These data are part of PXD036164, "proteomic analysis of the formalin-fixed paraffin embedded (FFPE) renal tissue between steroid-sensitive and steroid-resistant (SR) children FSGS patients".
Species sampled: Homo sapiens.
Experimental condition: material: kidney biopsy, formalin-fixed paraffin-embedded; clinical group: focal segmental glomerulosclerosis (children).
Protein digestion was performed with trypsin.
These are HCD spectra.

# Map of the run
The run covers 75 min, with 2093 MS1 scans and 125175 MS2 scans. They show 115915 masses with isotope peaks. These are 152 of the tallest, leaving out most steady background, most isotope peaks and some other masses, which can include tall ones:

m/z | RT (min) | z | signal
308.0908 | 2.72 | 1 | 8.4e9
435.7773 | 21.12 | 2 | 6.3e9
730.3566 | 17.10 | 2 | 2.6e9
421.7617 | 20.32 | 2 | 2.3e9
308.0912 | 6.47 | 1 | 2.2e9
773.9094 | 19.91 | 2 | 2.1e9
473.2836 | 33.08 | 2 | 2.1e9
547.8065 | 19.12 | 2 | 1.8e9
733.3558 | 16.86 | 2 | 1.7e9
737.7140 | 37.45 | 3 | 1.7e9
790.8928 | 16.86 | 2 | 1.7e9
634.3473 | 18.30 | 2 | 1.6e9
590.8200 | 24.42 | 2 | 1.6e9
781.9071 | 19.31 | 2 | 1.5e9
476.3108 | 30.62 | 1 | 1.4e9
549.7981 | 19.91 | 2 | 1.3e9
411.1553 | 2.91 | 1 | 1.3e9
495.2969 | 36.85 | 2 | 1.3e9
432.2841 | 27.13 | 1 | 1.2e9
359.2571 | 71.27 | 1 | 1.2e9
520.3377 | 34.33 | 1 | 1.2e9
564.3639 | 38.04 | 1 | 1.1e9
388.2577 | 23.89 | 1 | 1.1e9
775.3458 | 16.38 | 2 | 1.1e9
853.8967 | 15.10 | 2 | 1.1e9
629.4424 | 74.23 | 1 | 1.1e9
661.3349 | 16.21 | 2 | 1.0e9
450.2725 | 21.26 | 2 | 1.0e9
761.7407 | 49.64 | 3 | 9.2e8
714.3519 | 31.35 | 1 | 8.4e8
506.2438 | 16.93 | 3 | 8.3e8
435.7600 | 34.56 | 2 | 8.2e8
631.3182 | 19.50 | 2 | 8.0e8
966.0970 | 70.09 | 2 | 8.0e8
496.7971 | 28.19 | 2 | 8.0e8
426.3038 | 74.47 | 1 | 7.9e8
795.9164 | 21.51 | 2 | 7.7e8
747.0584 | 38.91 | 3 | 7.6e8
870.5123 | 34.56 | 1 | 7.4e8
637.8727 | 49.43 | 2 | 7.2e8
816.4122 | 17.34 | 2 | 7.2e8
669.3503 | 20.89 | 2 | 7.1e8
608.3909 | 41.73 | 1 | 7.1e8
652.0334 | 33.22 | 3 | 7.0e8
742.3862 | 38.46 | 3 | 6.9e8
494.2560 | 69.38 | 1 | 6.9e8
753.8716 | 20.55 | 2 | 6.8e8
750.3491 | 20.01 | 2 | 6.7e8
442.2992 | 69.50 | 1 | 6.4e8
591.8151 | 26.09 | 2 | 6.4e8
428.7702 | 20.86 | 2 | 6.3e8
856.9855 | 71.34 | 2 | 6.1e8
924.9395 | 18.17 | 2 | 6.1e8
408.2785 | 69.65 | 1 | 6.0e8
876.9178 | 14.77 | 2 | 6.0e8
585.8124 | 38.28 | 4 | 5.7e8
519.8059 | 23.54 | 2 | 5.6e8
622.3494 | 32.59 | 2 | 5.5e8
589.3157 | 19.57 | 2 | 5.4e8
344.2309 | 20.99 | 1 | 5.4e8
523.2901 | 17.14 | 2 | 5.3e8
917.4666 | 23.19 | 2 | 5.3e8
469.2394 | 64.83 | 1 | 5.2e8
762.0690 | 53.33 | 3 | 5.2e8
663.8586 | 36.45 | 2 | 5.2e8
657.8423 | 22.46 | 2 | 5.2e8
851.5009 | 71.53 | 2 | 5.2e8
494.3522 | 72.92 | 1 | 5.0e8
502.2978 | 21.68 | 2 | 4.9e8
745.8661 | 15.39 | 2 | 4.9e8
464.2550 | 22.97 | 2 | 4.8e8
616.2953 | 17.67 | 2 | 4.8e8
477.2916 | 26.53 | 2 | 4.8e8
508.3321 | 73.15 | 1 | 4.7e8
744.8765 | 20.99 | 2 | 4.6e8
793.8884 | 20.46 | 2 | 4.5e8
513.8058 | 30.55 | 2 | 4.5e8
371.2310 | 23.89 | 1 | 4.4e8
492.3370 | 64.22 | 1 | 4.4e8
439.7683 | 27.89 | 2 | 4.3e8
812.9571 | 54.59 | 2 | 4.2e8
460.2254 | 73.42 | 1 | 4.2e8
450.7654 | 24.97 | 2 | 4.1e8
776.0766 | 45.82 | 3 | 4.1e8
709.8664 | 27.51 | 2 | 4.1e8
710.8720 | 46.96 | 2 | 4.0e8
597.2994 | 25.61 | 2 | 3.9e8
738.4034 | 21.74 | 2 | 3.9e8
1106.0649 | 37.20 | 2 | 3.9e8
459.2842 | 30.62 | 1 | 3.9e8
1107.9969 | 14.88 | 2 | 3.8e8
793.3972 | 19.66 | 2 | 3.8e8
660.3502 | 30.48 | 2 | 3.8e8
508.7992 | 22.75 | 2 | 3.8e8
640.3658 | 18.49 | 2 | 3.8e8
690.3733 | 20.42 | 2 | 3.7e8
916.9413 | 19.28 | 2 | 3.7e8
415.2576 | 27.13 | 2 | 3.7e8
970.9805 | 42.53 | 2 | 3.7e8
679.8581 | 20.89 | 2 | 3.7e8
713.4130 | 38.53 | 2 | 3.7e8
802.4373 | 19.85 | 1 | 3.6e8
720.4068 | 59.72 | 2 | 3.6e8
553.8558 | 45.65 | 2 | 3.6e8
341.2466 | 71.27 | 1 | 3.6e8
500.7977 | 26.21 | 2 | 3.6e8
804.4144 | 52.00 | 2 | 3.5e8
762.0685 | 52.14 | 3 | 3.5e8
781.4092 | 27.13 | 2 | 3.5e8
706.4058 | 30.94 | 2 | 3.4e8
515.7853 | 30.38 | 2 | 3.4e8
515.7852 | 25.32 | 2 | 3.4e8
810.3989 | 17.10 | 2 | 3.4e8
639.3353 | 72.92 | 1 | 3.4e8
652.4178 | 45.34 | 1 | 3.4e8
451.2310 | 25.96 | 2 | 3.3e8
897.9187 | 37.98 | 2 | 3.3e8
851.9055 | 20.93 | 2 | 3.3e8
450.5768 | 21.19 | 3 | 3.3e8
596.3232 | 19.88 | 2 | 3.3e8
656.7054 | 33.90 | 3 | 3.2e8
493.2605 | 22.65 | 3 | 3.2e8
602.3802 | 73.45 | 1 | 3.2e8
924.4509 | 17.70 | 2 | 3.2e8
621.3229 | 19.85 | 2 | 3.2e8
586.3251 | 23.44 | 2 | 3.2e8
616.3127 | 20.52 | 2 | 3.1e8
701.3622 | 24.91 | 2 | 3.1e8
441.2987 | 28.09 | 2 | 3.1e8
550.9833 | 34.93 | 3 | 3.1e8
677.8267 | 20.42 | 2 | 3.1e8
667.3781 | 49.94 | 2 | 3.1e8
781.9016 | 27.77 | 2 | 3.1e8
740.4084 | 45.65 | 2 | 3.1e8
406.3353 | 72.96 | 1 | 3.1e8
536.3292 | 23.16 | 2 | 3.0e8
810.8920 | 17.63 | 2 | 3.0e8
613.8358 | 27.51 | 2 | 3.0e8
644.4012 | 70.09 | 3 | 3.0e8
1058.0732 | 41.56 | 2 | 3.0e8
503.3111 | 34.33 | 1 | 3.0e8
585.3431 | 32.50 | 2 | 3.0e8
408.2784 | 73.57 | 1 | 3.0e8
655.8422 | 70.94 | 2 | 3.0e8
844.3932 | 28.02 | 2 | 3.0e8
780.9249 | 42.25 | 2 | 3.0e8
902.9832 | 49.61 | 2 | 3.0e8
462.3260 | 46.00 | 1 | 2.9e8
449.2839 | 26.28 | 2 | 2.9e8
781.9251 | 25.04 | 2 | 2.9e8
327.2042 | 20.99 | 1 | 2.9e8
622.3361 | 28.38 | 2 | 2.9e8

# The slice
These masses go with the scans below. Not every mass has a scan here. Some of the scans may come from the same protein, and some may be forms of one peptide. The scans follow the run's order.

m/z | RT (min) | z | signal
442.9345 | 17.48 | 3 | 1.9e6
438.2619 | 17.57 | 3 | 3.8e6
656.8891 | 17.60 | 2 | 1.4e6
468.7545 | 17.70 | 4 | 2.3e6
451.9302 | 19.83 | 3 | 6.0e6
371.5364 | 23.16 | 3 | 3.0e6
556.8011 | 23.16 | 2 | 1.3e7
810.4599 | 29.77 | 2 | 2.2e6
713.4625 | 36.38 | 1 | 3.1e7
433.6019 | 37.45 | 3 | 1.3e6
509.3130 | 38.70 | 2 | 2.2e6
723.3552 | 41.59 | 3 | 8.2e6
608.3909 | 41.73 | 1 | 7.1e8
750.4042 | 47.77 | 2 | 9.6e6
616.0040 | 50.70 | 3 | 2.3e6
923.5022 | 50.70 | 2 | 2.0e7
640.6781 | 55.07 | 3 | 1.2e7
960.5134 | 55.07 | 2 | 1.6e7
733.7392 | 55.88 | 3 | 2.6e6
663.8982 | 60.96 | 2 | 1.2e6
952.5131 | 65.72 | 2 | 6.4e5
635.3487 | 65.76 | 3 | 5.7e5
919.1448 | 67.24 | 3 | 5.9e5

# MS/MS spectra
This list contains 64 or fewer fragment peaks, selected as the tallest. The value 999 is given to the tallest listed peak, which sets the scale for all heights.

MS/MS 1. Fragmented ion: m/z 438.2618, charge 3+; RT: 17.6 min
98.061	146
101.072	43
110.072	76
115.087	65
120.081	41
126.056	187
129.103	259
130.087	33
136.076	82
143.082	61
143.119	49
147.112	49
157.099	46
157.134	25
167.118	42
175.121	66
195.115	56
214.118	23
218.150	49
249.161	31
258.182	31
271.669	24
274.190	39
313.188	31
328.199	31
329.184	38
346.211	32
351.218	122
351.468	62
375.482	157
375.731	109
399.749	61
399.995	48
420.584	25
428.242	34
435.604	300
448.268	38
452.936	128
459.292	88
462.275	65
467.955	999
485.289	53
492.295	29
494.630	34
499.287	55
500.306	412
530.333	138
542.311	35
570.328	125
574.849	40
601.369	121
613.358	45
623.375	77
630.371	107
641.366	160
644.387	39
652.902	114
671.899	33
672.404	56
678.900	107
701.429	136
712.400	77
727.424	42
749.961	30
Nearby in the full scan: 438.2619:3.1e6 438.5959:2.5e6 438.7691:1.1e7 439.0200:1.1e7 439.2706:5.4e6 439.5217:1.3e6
First choice: none found

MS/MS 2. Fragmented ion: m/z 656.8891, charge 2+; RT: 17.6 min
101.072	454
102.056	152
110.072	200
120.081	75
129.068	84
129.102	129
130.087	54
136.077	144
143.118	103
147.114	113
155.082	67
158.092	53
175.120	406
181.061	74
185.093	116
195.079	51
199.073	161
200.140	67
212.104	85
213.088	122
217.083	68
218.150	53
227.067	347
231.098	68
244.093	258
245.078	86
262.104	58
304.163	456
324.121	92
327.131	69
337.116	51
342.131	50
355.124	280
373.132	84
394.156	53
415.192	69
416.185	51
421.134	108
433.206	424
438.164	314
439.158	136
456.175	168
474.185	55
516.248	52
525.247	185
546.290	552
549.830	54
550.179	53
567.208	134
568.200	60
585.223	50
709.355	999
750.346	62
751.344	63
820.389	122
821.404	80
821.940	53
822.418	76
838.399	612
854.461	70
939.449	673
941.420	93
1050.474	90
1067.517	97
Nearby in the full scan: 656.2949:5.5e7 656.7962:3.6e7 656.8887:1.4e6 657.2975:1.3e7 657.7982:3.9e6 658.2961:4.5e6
First choice: not identified

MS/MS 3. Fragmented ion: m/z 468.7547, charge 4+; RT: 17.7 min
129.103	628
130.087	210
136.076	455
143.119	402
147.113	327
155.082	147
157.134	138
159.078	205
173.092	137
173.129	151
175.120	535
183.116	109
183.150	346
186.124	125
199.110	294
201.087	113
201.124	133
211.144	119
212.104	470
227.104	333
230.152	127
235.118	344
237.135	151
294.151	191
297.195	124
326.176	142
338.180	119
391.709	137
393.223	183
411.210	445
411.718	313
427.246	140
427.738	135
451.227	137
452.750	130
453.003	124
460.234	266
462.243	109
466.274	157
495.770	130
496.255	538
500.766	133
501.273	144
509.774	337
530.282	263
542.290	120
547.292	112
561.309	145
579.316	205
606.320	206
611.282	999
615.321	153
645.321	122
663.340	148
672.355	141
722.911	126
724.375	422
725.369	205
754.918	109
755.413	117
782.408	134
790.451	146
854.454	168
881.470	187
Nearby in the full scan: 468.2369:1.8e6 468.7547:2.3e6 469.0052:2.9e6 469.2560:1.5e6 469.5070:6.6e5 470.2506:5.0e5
First choice: not identified

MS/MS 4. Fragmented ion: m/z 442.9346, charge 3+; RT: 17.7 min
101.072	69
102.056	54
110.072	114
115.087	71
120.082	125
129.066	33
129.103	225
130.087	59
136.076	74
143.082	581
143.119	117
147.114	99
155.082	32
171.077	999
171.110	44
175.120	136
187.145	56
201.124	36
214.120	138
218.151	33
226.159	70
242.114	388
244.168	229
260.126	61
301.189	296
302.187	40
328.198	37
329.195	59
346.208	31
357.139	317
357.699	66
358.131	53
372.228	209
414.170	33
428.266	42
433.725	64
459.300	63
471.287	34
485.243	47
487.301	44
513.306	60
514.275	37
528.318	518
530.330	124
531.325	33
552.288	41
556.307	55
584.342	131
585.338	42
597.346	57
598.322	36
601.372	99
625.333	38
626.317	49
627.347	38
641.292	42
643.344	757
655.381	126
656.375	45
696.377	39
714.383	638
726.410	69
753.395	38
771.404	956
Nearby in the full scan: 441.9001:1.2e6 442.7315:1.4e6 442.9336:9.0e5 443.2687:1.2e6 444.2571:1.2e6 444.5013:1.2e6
First choice: VDK[Dimethyl]AAAAAAALQAK, 85%
Peak annotations: 101.072 is immonium Q; 129.103 is y1-H2O; 130.087 is y1-NH3; 147.114 is y1; 201.124 is y2-NH3; 218.151 is y2; 301.189 is y6 2+; 328.198 is b7 2+; 346.208 is y3; 372.228 is y8 2+; 459.300 is y4; 513.306 is b5; 530.330 is y5; 584.342 is b6; 601.372 is y6; 655.381 is b7; 726.410 is b8

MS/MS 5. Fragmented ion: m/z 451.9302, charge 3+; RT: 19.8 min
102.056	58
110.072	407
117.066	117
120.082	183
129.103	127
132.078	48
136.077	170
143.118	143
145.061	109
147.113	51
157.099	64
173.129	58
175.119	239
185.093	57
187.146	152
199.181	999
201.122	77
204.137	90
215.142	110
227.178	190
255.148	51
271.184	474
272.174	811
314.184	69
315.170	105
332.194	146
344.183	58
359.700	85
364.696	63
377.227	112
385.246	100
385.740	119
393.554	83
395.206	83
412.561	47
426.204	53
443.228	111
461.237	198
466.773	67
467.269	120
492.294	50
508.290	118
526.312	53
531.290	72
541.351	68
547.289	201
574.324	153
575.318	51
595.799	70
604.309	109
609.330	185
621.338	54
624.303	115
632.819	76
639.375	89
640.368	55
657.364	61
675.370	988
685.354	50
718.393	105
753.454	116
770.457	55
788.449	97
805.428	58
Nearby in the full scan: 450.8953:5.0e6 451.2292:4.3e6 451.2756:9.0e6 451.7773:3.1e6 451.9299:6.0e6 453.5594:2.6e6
First choice: VK[Methyl]HFLNITDPR, 35%
Peak annotations: 110.072 is immonium H; 120.082 is immonium F; 175.119 is y1; 255.148 is y2-NH3; 272.174 is y2; 377.227 is b6 2+; 526.312 is b4; 753.454 is b6

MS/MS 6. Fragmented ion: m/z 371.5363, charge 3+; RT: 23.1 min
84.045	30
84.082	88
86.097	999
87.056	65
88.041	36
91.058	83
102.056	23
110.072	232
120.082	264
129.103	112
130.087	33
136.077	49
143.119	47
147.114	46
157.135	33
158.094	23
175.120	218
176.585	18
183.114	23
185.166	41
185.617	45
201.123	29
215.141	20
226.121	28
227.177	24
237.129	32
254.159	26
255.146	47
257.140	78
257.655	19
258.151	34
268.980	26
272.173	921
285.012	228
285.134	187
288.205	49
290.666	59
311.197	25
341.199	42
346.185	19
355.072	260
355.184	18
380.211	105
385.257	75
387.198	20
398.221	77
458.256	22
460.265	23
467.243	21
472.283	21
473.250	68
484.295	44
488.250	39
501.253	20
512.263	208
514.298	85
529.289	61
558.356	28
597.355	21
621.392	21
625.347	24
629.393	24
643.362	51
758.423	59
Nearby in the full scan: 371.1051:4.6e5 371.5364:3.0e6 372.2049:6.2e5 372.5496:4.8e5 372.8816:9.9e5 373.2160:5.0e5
First choice: HFLNITDPR, 99%
Peak annotations: 86.097 is immonium L/I; 87.056 is immonium N; 88.041 is immonium D; 110.072 is immonium H; 120.082 is immonium F; 158.094 is y1-NH3; 175.120 is y1; 215.141 is internal-IT; 255.146 is y2-NH3; 257.140 is a2; 272.173 is y2; 285.134 is b2; 355.184 is b6-NH3 2+; 380.211 is b3-H2O; 387.198 is y3; 398.221 is b3; 488.250 is y4; 512.263 is b4; 597.355 is a5; 625.347 is b5

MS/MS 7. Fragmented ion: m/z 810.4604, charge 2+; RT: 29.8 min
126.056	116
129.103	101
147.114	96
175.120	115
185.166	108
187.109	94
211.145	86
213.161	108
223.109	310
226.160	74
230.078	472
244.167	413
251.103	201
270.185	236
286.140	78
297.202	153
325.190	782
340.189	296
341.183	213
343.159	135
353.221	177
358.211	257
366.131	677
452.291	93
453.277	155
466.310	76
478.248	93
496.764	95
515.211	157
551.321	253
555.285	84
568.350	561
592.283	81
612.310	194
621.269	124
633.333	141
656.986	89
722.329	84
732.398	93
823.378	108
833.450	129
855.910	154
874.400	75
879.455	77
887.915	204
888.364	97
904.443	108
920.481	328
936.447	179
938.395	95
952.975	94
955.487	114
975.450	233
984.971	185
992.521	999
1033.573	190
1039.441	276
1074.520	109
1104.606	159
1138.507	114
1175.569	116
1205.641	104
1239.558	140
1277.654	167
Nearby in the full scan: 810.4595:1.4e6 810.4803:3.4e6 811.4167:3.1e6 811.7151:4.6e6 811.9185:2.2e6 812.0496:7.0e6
First choice: VLTTTALSTVSSGVQR, 90%
Peak annotations: 175.120 is y1; 185.166 is a2; 213.161 is b2; 633.333 is y6; 732.398 is y7; 833.450 is y8; 920.481 is y9; 1033.573 is y10; 1104.606 is y11; 1205.641 is y12

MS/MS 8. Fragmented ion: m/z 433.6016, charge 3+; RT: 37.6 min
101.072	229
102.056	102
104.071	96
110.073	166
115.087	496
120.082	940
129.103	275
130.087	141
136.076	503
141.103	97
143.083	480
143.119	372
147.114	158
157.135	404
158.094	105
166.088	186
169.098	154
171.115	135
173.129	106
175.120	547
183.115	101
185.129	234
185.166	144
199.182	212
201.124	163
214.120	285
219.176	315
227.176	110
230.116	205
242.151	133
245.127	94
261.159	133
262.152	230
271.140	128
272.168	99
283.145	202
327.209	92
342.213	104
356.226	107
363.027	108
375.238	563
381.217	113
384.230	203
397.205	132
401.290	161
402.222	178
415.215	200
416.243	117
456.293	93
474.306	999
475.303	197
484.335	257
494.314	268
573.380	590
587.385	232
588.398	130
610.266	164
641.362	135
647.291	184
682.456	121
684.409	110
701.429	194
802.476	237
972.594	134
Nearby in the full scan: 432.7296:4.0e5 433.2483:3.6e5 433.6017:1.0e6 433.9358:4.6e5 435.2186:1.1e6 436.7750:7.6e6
First choice: AAAIGITQVVISR, 99%
Peak annotations: 101.072 is immonium Q; 115.087 is a2; 143.083 is b2; 158.094 is y1-NH3; 175.120 is y1; 214.120 is b3; 242.151 is internal-AIG; 245.127 is y2-NH3; 262.152 is y2; 327.209 is b4; 342.213 is y6-H2O 2+; 375.238 is y3; 384.230 is b5; 456.293 is y4-H2O; 474.306 is y4; 573.380 is y5; 684.409 is y6-NH3; 701.429 is y6; 802.476 is y7; 972.594 is y9

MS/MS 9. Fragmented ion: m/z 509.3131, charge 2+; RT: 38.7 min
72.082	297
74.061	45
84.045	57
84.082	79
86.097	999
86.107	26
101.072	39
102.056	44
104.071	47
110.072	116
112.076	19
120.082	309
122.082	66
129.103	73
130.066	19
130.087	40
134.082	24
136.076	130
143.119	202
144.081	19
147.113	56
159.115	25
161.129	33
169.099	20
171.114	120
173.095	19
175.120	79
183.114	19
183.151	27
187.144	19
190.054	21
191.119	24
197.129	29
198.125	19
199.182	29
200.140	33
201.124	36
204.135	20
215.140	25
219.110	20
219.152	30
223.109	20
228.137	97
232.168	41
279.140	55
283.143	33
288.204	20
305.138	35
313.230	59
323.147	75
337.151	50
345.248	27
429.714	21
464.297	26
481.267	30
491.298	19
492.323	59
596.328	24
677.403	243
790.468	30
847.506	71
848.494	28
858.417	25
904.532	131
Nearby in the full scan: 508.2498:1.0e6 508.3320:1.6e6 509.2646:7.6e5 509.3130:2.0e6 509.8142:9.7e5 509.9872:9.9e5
First choice: unassigned

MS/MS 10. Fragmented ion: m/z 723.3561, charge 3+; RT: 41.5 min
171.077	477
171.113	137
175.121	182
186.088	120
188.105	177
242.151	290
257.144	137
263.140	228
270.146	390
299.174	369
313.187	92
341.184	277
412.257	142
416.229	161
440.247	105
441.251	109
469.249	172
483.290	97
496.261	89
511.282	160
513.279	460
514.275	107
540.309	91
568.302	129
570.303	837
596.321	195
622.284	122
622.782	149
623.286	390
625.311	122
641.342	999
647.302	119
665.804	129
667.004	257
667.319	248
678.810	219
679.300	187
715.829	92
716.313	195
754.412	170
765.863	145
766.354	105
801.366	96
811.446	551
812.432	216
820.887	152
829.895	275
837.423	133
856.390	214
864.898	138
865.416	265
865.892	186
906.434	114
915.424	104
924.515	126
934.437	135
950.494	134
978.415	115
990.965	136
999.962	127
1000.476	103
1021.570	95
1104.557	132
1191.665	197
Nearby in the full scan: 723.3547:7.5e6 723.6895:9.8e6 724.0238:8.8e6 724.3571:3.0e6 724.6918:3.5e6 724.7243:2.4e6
First choice: unassigned

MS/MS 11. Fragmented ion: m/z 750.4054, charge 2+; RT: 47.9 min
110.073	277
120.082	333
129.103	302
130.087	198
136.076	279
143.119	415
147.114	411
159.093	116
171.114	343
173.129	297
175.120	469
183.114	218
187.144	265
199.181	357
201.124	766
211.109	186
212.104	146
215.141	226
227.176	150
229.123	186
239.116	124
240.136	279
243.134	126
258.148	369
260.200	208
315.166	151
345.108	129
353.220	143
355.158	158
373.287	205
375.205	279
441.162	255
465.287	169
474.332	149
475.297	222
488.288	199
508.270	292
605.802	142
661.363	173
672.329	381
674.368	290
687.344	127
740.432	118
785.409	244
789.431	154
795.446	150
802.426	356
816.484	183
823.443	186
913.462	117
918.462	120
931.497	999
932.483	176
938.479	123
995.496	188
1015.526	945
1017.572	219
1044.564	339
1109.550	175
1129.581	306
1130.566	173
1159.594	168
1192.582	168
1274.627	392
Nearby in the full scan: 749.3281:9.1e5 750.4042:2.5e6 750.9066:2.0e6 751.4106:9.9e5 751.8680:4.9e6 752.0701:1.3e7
First choice: GISLNPEQWSQLK, 99%
Peak annotations: 129.103 is y1-H2O; 130.087 is y1-NH3; 143.119 is a2; 147.114 is y1; 159.093 is immonium W; 171.114 is b2; 240.136 is b3-H2O; 258.148 is b3; 260.200 is y2; 315.166 is internal-SLN; 353.220 is b4-H2O; 475.297 is y4; 508.270 is y8 2+; 661.363 is y5; 789.431 is y6; 918.462 is y7; 1015.526 is y8; 1129.581 is y9

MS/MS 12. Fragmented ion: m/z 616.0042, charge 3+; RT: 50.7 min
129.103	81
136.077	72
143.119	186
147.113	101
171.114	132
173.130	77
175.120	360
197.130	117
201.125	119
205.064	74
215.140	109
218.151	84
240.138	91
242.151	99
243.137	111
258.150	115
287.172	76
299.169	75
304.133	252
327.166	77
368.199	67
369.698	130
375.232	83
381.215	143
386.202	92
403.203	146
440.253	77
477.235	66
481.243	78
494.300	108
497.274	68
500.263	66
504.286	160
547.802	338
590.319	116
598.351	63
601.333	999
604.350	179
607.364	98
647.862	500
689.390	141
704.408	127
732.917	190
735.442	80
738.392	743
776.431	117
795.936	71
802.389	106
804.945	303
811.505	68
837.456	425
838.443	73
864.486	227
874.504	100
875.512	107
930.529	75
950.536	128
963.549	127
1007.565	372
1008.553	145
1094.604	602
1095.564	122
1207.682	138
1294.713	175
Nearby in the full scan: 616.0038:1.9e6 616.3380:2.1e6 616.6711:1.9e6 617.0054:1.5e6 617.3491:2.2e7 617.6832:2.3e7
First choice: M[Oxidation]GVVPPGTQVEQLLYAK, 90%
Peak annotations: 129.103 is y1-H2O; 136.077 is immonium Y; 147.113 is y1; 201.125 is y2-NH3; 205.064 is b2; 218.151 is y2; 304.133 is b3; 381.215 is y3; 403.203 is b4; 494.300 is y4; 735.442 is y6; 864.486 is y7; 963.549 is y8

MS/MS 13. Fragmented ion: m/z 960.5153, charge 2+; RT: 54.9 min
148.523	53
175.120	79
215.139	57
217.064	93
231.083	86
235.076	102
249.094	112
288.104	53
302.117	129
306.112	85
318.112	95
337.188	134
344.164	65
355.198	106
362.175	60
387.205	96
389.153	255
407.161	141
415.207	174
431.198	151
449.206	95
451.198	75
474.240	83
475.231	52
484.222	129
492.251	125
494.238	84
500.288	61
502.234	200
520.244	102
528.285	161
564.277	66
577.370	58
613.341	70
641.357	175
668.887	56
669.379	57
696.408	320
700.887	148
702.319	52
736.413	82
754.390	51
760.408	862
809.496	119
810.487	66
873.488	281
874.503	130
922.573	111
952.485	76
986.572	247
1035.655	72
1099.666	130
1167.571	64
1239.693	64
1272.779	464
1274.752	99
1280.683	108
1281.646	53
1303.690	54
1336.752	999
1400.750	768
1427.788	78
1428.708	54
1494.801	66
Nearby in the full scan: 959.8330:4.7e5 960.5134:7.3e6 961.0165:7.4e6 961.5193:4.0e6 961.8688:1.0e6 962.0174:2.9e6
First choice: ITMSAPGM[Dioxidation]ILLPVIM[Oxidation]ER, 45%; else ITM[Oxidation]SAPGM[Dioxidation]ILLPVIMER, 40%
Peak annotations for the leading candidate: 175.120 is y1; 215.139 is b2; 318.112 is internal-PGM[Dioxidation]; 389.153 is internal-APGM[Dioxidation]; 415.207 is b4-H2O; 431.198 is internal-PGM[Dioxidation]I; 451.198 is y3; 564.277 is y4; 696.408 is y6-CH4SO; 760.408 is y6; 809.496 is y7-CH4SO; 873.488 is y7; 922.573 is y8-CH4SO; 986.572 is y8; 1035.655 is y9-CH4SO; 1099.666 is y9

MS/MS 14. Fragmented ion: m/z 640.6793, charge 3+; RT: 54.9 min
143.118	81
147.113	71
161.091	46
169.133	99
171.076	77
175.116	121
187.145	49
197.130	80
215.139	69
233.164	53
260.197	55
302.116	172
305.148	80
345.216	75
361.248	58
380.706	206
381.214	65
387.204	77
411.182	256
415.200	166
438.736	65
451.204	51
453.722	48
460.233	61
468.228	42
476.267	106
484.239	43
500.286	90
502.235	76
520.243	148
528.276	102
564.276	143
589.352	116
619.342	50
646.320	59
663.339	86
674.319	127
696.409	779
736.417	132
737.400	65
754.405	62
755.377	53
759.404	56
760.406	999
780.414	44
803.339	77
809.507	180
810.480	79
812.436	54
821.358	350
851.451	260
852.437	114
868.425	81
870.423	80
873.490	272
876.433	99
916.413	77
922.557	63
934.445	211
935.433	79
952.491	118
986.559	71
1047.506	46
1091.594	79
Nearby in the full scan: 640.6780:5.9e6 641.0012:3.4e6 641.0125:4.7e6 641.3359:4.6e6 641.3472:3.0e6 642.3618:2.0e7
First choice: ITMSAPGM[Dioxidation]ILLPVIM[Oxidation]ER, 80%
Peak annotations: 175.116 is y1; 187.145 is a2; 197.130 is b2-H2O; 215.139 is b2; 380.706 is y6 2+; 415.200 is b4-H2O; 451.204 is y3; 500.286 is y4-CH4SO; 564.276 is y4; 619.342 is precursor-CH4SO 3+; 646.320 is y5-NH3; 663.339 is y5; 696.409 is y6-CH4SO; 760.406 is y6; 803.339 is b8-H2O; 821.358 is b8; 873.490 is y7; 916.413 is b9-H2O; 934.445 is b9; 986.559 is y8; 1047.506 is b10

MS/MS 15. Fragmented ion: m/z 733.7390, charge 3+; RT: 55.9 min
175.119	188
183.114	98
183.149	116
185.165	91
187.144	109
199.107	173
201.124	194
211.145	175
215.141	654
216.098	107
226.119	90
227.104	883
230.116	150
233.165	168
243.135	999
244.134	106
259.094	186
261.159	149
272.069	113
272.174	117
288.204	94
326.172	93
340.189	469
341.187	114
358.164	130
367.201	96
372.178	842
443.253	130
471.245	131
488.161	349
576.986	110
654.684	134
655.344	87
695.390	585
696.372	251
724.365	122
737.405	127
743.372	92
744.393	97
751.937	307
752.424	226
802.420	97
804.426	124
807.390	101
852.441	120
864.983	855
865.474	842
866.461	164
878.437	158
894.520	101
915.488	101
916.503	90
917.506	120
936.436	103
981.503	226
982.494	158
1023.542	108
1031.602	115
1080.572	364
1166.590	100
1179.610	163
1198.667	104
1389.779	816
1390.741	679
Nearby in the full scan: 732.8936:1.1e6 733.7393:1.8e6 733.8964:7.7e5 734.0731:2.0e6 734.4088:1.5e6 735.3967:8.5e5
First choice: IEEVPELPLVVEDK[Methyl]VEGYK, 50%; else IEEVPELPLVVEDKVE[Methyl]GYK, 20%; else IEEVPELPLVVED[Methyl]KVEGYK, 15%
Peak annotations for the leading candidate: 183.149 is internal-LP-CO; 199.107 is internal-PE-CO; 211.145 is internal-LP; 215.141 is a2; 227.104 is internal-PE; 243.135 is b2; 259.094 is internal-EE; 326.172 is internal-EVP; 340.189 is internal-PEL; 358.164 is internal-EEV; 367.201 is y3; 372.178 is b3; 443.253 is a4; 471.245 is b4; 695.390 is y12 2+; 737.405 is y6; 751.937 is y13 2+; 852.441 is y7; 864.983 is y15 2+; 981.503 is y8; 1080.572 is y9; 1179.610 is y10; 1389.779 is y12

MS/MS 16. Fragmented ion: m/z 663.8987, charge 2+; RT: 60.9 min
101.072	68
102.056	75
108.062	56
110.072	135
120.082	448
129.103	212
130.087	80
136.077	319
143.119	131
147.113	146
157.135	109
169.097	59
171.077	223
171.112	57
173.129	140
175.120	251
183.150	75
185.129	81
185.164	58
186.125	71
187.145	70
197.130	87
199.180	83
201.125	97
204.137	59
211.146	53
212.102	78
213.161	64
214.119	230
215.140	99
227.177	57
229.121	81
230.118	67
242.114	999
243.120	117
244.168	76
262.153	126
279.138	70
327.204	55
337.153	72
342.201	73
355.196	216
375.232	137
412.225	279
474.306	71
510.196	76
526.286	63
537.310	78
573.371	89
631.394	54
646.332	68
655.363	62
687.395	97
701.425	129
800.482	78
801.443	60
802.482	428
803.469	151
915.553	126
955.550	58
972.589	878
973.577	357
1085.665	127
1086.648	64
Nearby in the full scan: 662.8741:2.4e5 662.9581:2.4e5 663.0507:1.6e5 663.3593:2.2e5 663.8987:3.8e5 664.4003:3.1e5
Against scan 8, the neutral mass is about 28.00 Da heavier. Recurring here: scan 8's y1, y2, y3, y4, y5, y6, y7 and y9. Shifted by that mass: scan 8's b2 to 171.077, b3 to 242.114, b5 to 412.225.
First choice: [Formyl]-AAAIGITQVVISR, 90%
Peak annotations: 101.072 is immonium Q; 143.119 is internal-IG-CO; 157.135 is internal-AI-CO; 171.077 is b2; 171.112 is internal-IG; 173.129 is internal-IS-CO; 175.120 is y1; 185.129 is internal-AI; 185.164 is internal-VI-CO; 187.145 is internal-IT-CO; 197.130 is internal-IT-H2O; 201.125 is internal-IS; 213.161 is internal-VI; 214.119 is a3; 215.140 is internal-IT; 242.114 is b3; 262.153 is y2; 327.204 is a4; 355.196 is b4; 375.232 is y3; 412.225 is b5; 474.306 is y4; 573.371 is y5; 701.425 is y6; 802.482 is y7; 915.553 is y8; 955.550 is y9-NH3; 972.589 is y9; 1085.665 is y10

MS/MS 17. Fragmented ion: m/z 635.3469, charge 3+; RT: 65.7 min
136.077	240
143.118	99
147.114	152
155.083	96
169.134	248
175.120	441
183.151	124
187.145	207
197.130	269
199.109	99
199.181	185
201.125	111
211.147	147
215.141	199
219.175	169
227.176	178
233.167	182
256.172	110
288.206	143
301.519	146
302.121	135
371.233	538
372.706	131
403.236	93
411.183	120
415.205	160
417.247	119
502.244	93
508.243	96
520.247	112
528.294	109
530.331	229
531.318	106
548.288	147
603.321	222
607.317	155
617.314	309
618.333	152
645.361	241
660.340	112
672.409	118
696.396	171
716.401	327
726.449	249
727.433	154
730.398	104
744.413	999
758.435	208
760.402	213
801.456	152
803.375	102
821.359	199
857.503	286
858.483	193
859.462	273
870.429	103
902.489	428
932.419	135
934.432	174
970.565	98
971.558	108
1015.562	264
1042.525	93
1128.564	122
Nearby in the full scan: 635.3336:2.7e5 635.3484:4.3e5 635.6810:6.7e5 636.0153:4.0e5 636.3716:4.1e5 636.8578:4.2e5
First choice: ITM[Oxidation]SAPGM[Oxidation]ILLPVIMER, 98%
Peak annotations: 175.120 is y1; 187.145 is a2; 197.130 is b2-H2O; 215.141 is b2; 302.121 is internal-PGM[Oxidation]; 372.706 is y6 2+; 415.205 is internal-PGM[Oxidation]I; 502.244 is b5-H2O; 520.247 is b5; 548.288 is y4; 744.413 is y6; 821.359 is b8; 857.503 is y7; 934.432 is b9; 970.565 is y8

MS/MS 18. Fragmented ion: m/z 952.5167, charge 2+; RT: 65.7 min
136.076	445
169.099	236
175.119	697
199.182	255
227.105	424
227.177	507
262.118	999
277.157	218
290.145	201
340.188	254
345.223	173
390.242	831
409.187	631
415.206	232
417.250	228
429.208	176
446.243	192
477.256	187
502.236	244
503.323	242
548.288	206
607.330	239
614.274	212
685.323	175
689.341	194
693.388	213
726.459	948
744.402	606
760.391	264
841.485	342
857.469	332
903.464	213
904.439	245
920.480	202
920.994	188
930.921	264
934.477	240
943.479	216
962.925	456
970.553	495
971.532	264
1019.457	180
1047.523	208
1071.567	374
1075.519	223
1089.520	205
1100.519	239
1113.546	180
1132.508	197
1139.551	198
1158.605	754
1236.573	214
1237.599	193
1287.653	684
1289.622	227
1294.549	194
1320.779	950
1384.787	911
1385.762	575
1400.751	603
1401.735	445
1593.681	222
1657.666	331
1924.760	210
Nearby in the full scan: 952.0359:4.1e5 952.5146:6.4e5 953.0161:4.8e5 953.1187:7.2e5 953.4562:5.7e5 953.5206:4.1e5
Same neutral mass as scan 17, in a different charge state and at about the same time. The peaks in common include scan 17's y1, y4 and y6.
First choice: ITM[Oxidation]SAPGM[Oxidation]ILLPVIMER, 90%
Peak annotations: 175.119 is y1; 502.236 is b5-H2O; 548.288 is y4; 744.402 is y6; 1047.523 is b10; 1320.779 is y12-CH4SO

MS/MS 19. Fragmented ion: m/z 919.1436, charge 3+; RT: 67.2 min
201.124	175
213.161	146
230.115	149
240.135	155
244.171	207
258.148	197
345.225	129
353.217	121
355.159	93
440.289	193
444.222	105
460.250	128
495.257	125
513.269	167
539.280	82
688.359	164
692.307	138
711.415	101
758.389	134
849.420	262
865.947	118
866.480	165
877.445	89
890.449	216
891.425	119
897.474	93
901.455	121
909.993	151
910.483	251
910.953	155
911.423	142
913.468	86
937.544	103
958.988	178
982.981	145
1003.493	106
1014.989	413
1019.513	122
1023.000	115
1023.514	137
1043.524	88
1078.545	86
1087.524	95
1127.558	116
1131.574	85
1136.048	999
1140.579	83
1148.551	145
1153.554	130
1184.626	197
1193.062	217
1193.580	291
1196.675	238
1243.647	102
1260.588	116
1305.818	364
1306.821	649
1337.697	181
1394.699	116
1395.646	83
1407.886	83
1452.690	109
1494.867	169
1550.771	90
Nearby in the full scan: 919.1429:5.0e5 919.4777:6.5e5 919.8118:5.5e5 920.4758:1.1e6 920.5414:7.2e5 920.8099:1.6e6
First choice: GISLNPEQWSQLK[Methyl]EQISDIDDAVR, 80%
Peak annotations: 240.135 is b3-H2O; 258.148 is b3; 345.225 is y3; 353.217 is b4-H2O; 355.159 is internal-PEQ; 460.250 is y4; 688.359 is y6; 865.947 is y15 2+; 913.468 is precursor-NH3 3+; 958.988 is y16 2+; 1003.493 is y9; 1023.000 is y17 2+; 1078.545 is y18-H2O 2+; 1087.524 is y18 2+; 1127.558 is y19-NH3 2+; 1131.574 is y10; 1136.048 is y19 2+; 1260.588 is y11

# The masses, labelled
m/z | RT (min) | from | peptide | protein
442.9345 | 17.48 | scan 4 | VDK[Dimethyl]AAAAAAALQAK | RPL4
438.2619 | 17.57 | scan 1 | not assigned | -
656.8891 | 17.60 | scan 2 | not assigned | -
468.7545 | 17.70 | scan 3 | not assigned | -
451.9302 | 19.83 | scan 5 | VK[Methyl]HFLNITDPR (only a guess) | SFXN2, if the peptide is right
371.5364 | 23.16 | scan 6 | HFLNITDPR | SFXN2
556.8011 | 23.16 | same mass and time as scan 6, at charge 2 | HFLNITDPR | SFXN2
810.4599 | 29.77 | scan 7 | VLTTTALSTVSSGVQR | CLASP2
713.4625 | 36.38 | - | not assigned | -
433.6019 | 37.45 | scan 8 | AAAIGITQVVISR | SFXN2
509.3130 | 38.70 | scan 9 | not assigned | -
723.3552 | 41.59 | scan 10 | not assigned | -
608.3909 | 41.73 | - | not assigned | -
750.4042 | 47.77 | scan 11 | GISLNPEQWSQLK | SUB1
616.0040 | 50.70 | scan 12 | M[Oxidation]GVVPPGTQVEQLLYAK | SFXN2
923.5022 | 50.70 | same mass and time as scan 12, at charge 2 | M[Oxidation]GVVPPGTQVEQLLYAK | SFXN2
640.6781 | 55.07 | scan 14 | ITMSAPGM[Dioxidation]ILLPVIM[Oxidation]ER (uncertain) | SFXN2, if the peptide is right
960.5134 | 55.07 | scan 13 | ITMSAPGM[Dioxidation]ILLPVIM[Oxidation]ER (site uncertain) | SFXN2
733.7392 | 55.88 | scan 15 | IEEVPELPLVVEDK[Methyl]VEGYK (site uncertain) | RPL4
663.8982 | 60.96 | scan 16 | [Formyl]-AAAIGITQVVISR | SFXN2
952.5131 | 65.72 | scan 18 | ITM[Oxidation]SAPGM[Oxidation]ILLPVIMER | SFXN2
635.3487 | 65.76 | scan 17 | ITM[Oxidation]SAPGM[Oxidation]ILLPVIMER | SFXN2
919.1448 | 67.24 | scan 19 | GISLNPEQWSQLK[Methyl]EQISDIDDAVR (uncertain) | SUB1, if the peptide is right

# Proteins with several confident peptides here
- Scans 4 and 15: 2 peptides of Large ribosomal subunit protein uL4 (RPL4, P36578). These scans cover residues 144-162 and 351-364 of its 427 residues.
- Scans 6, 8, 12, 13, 16, 17 and 18: 4 peptides of Sideroflexin-2 (SFXN2, Q96NB2). These scans cover residues 26-34, 55-71 and 220-249 of its 322 residues. Scans 5 and 14 may belong here too.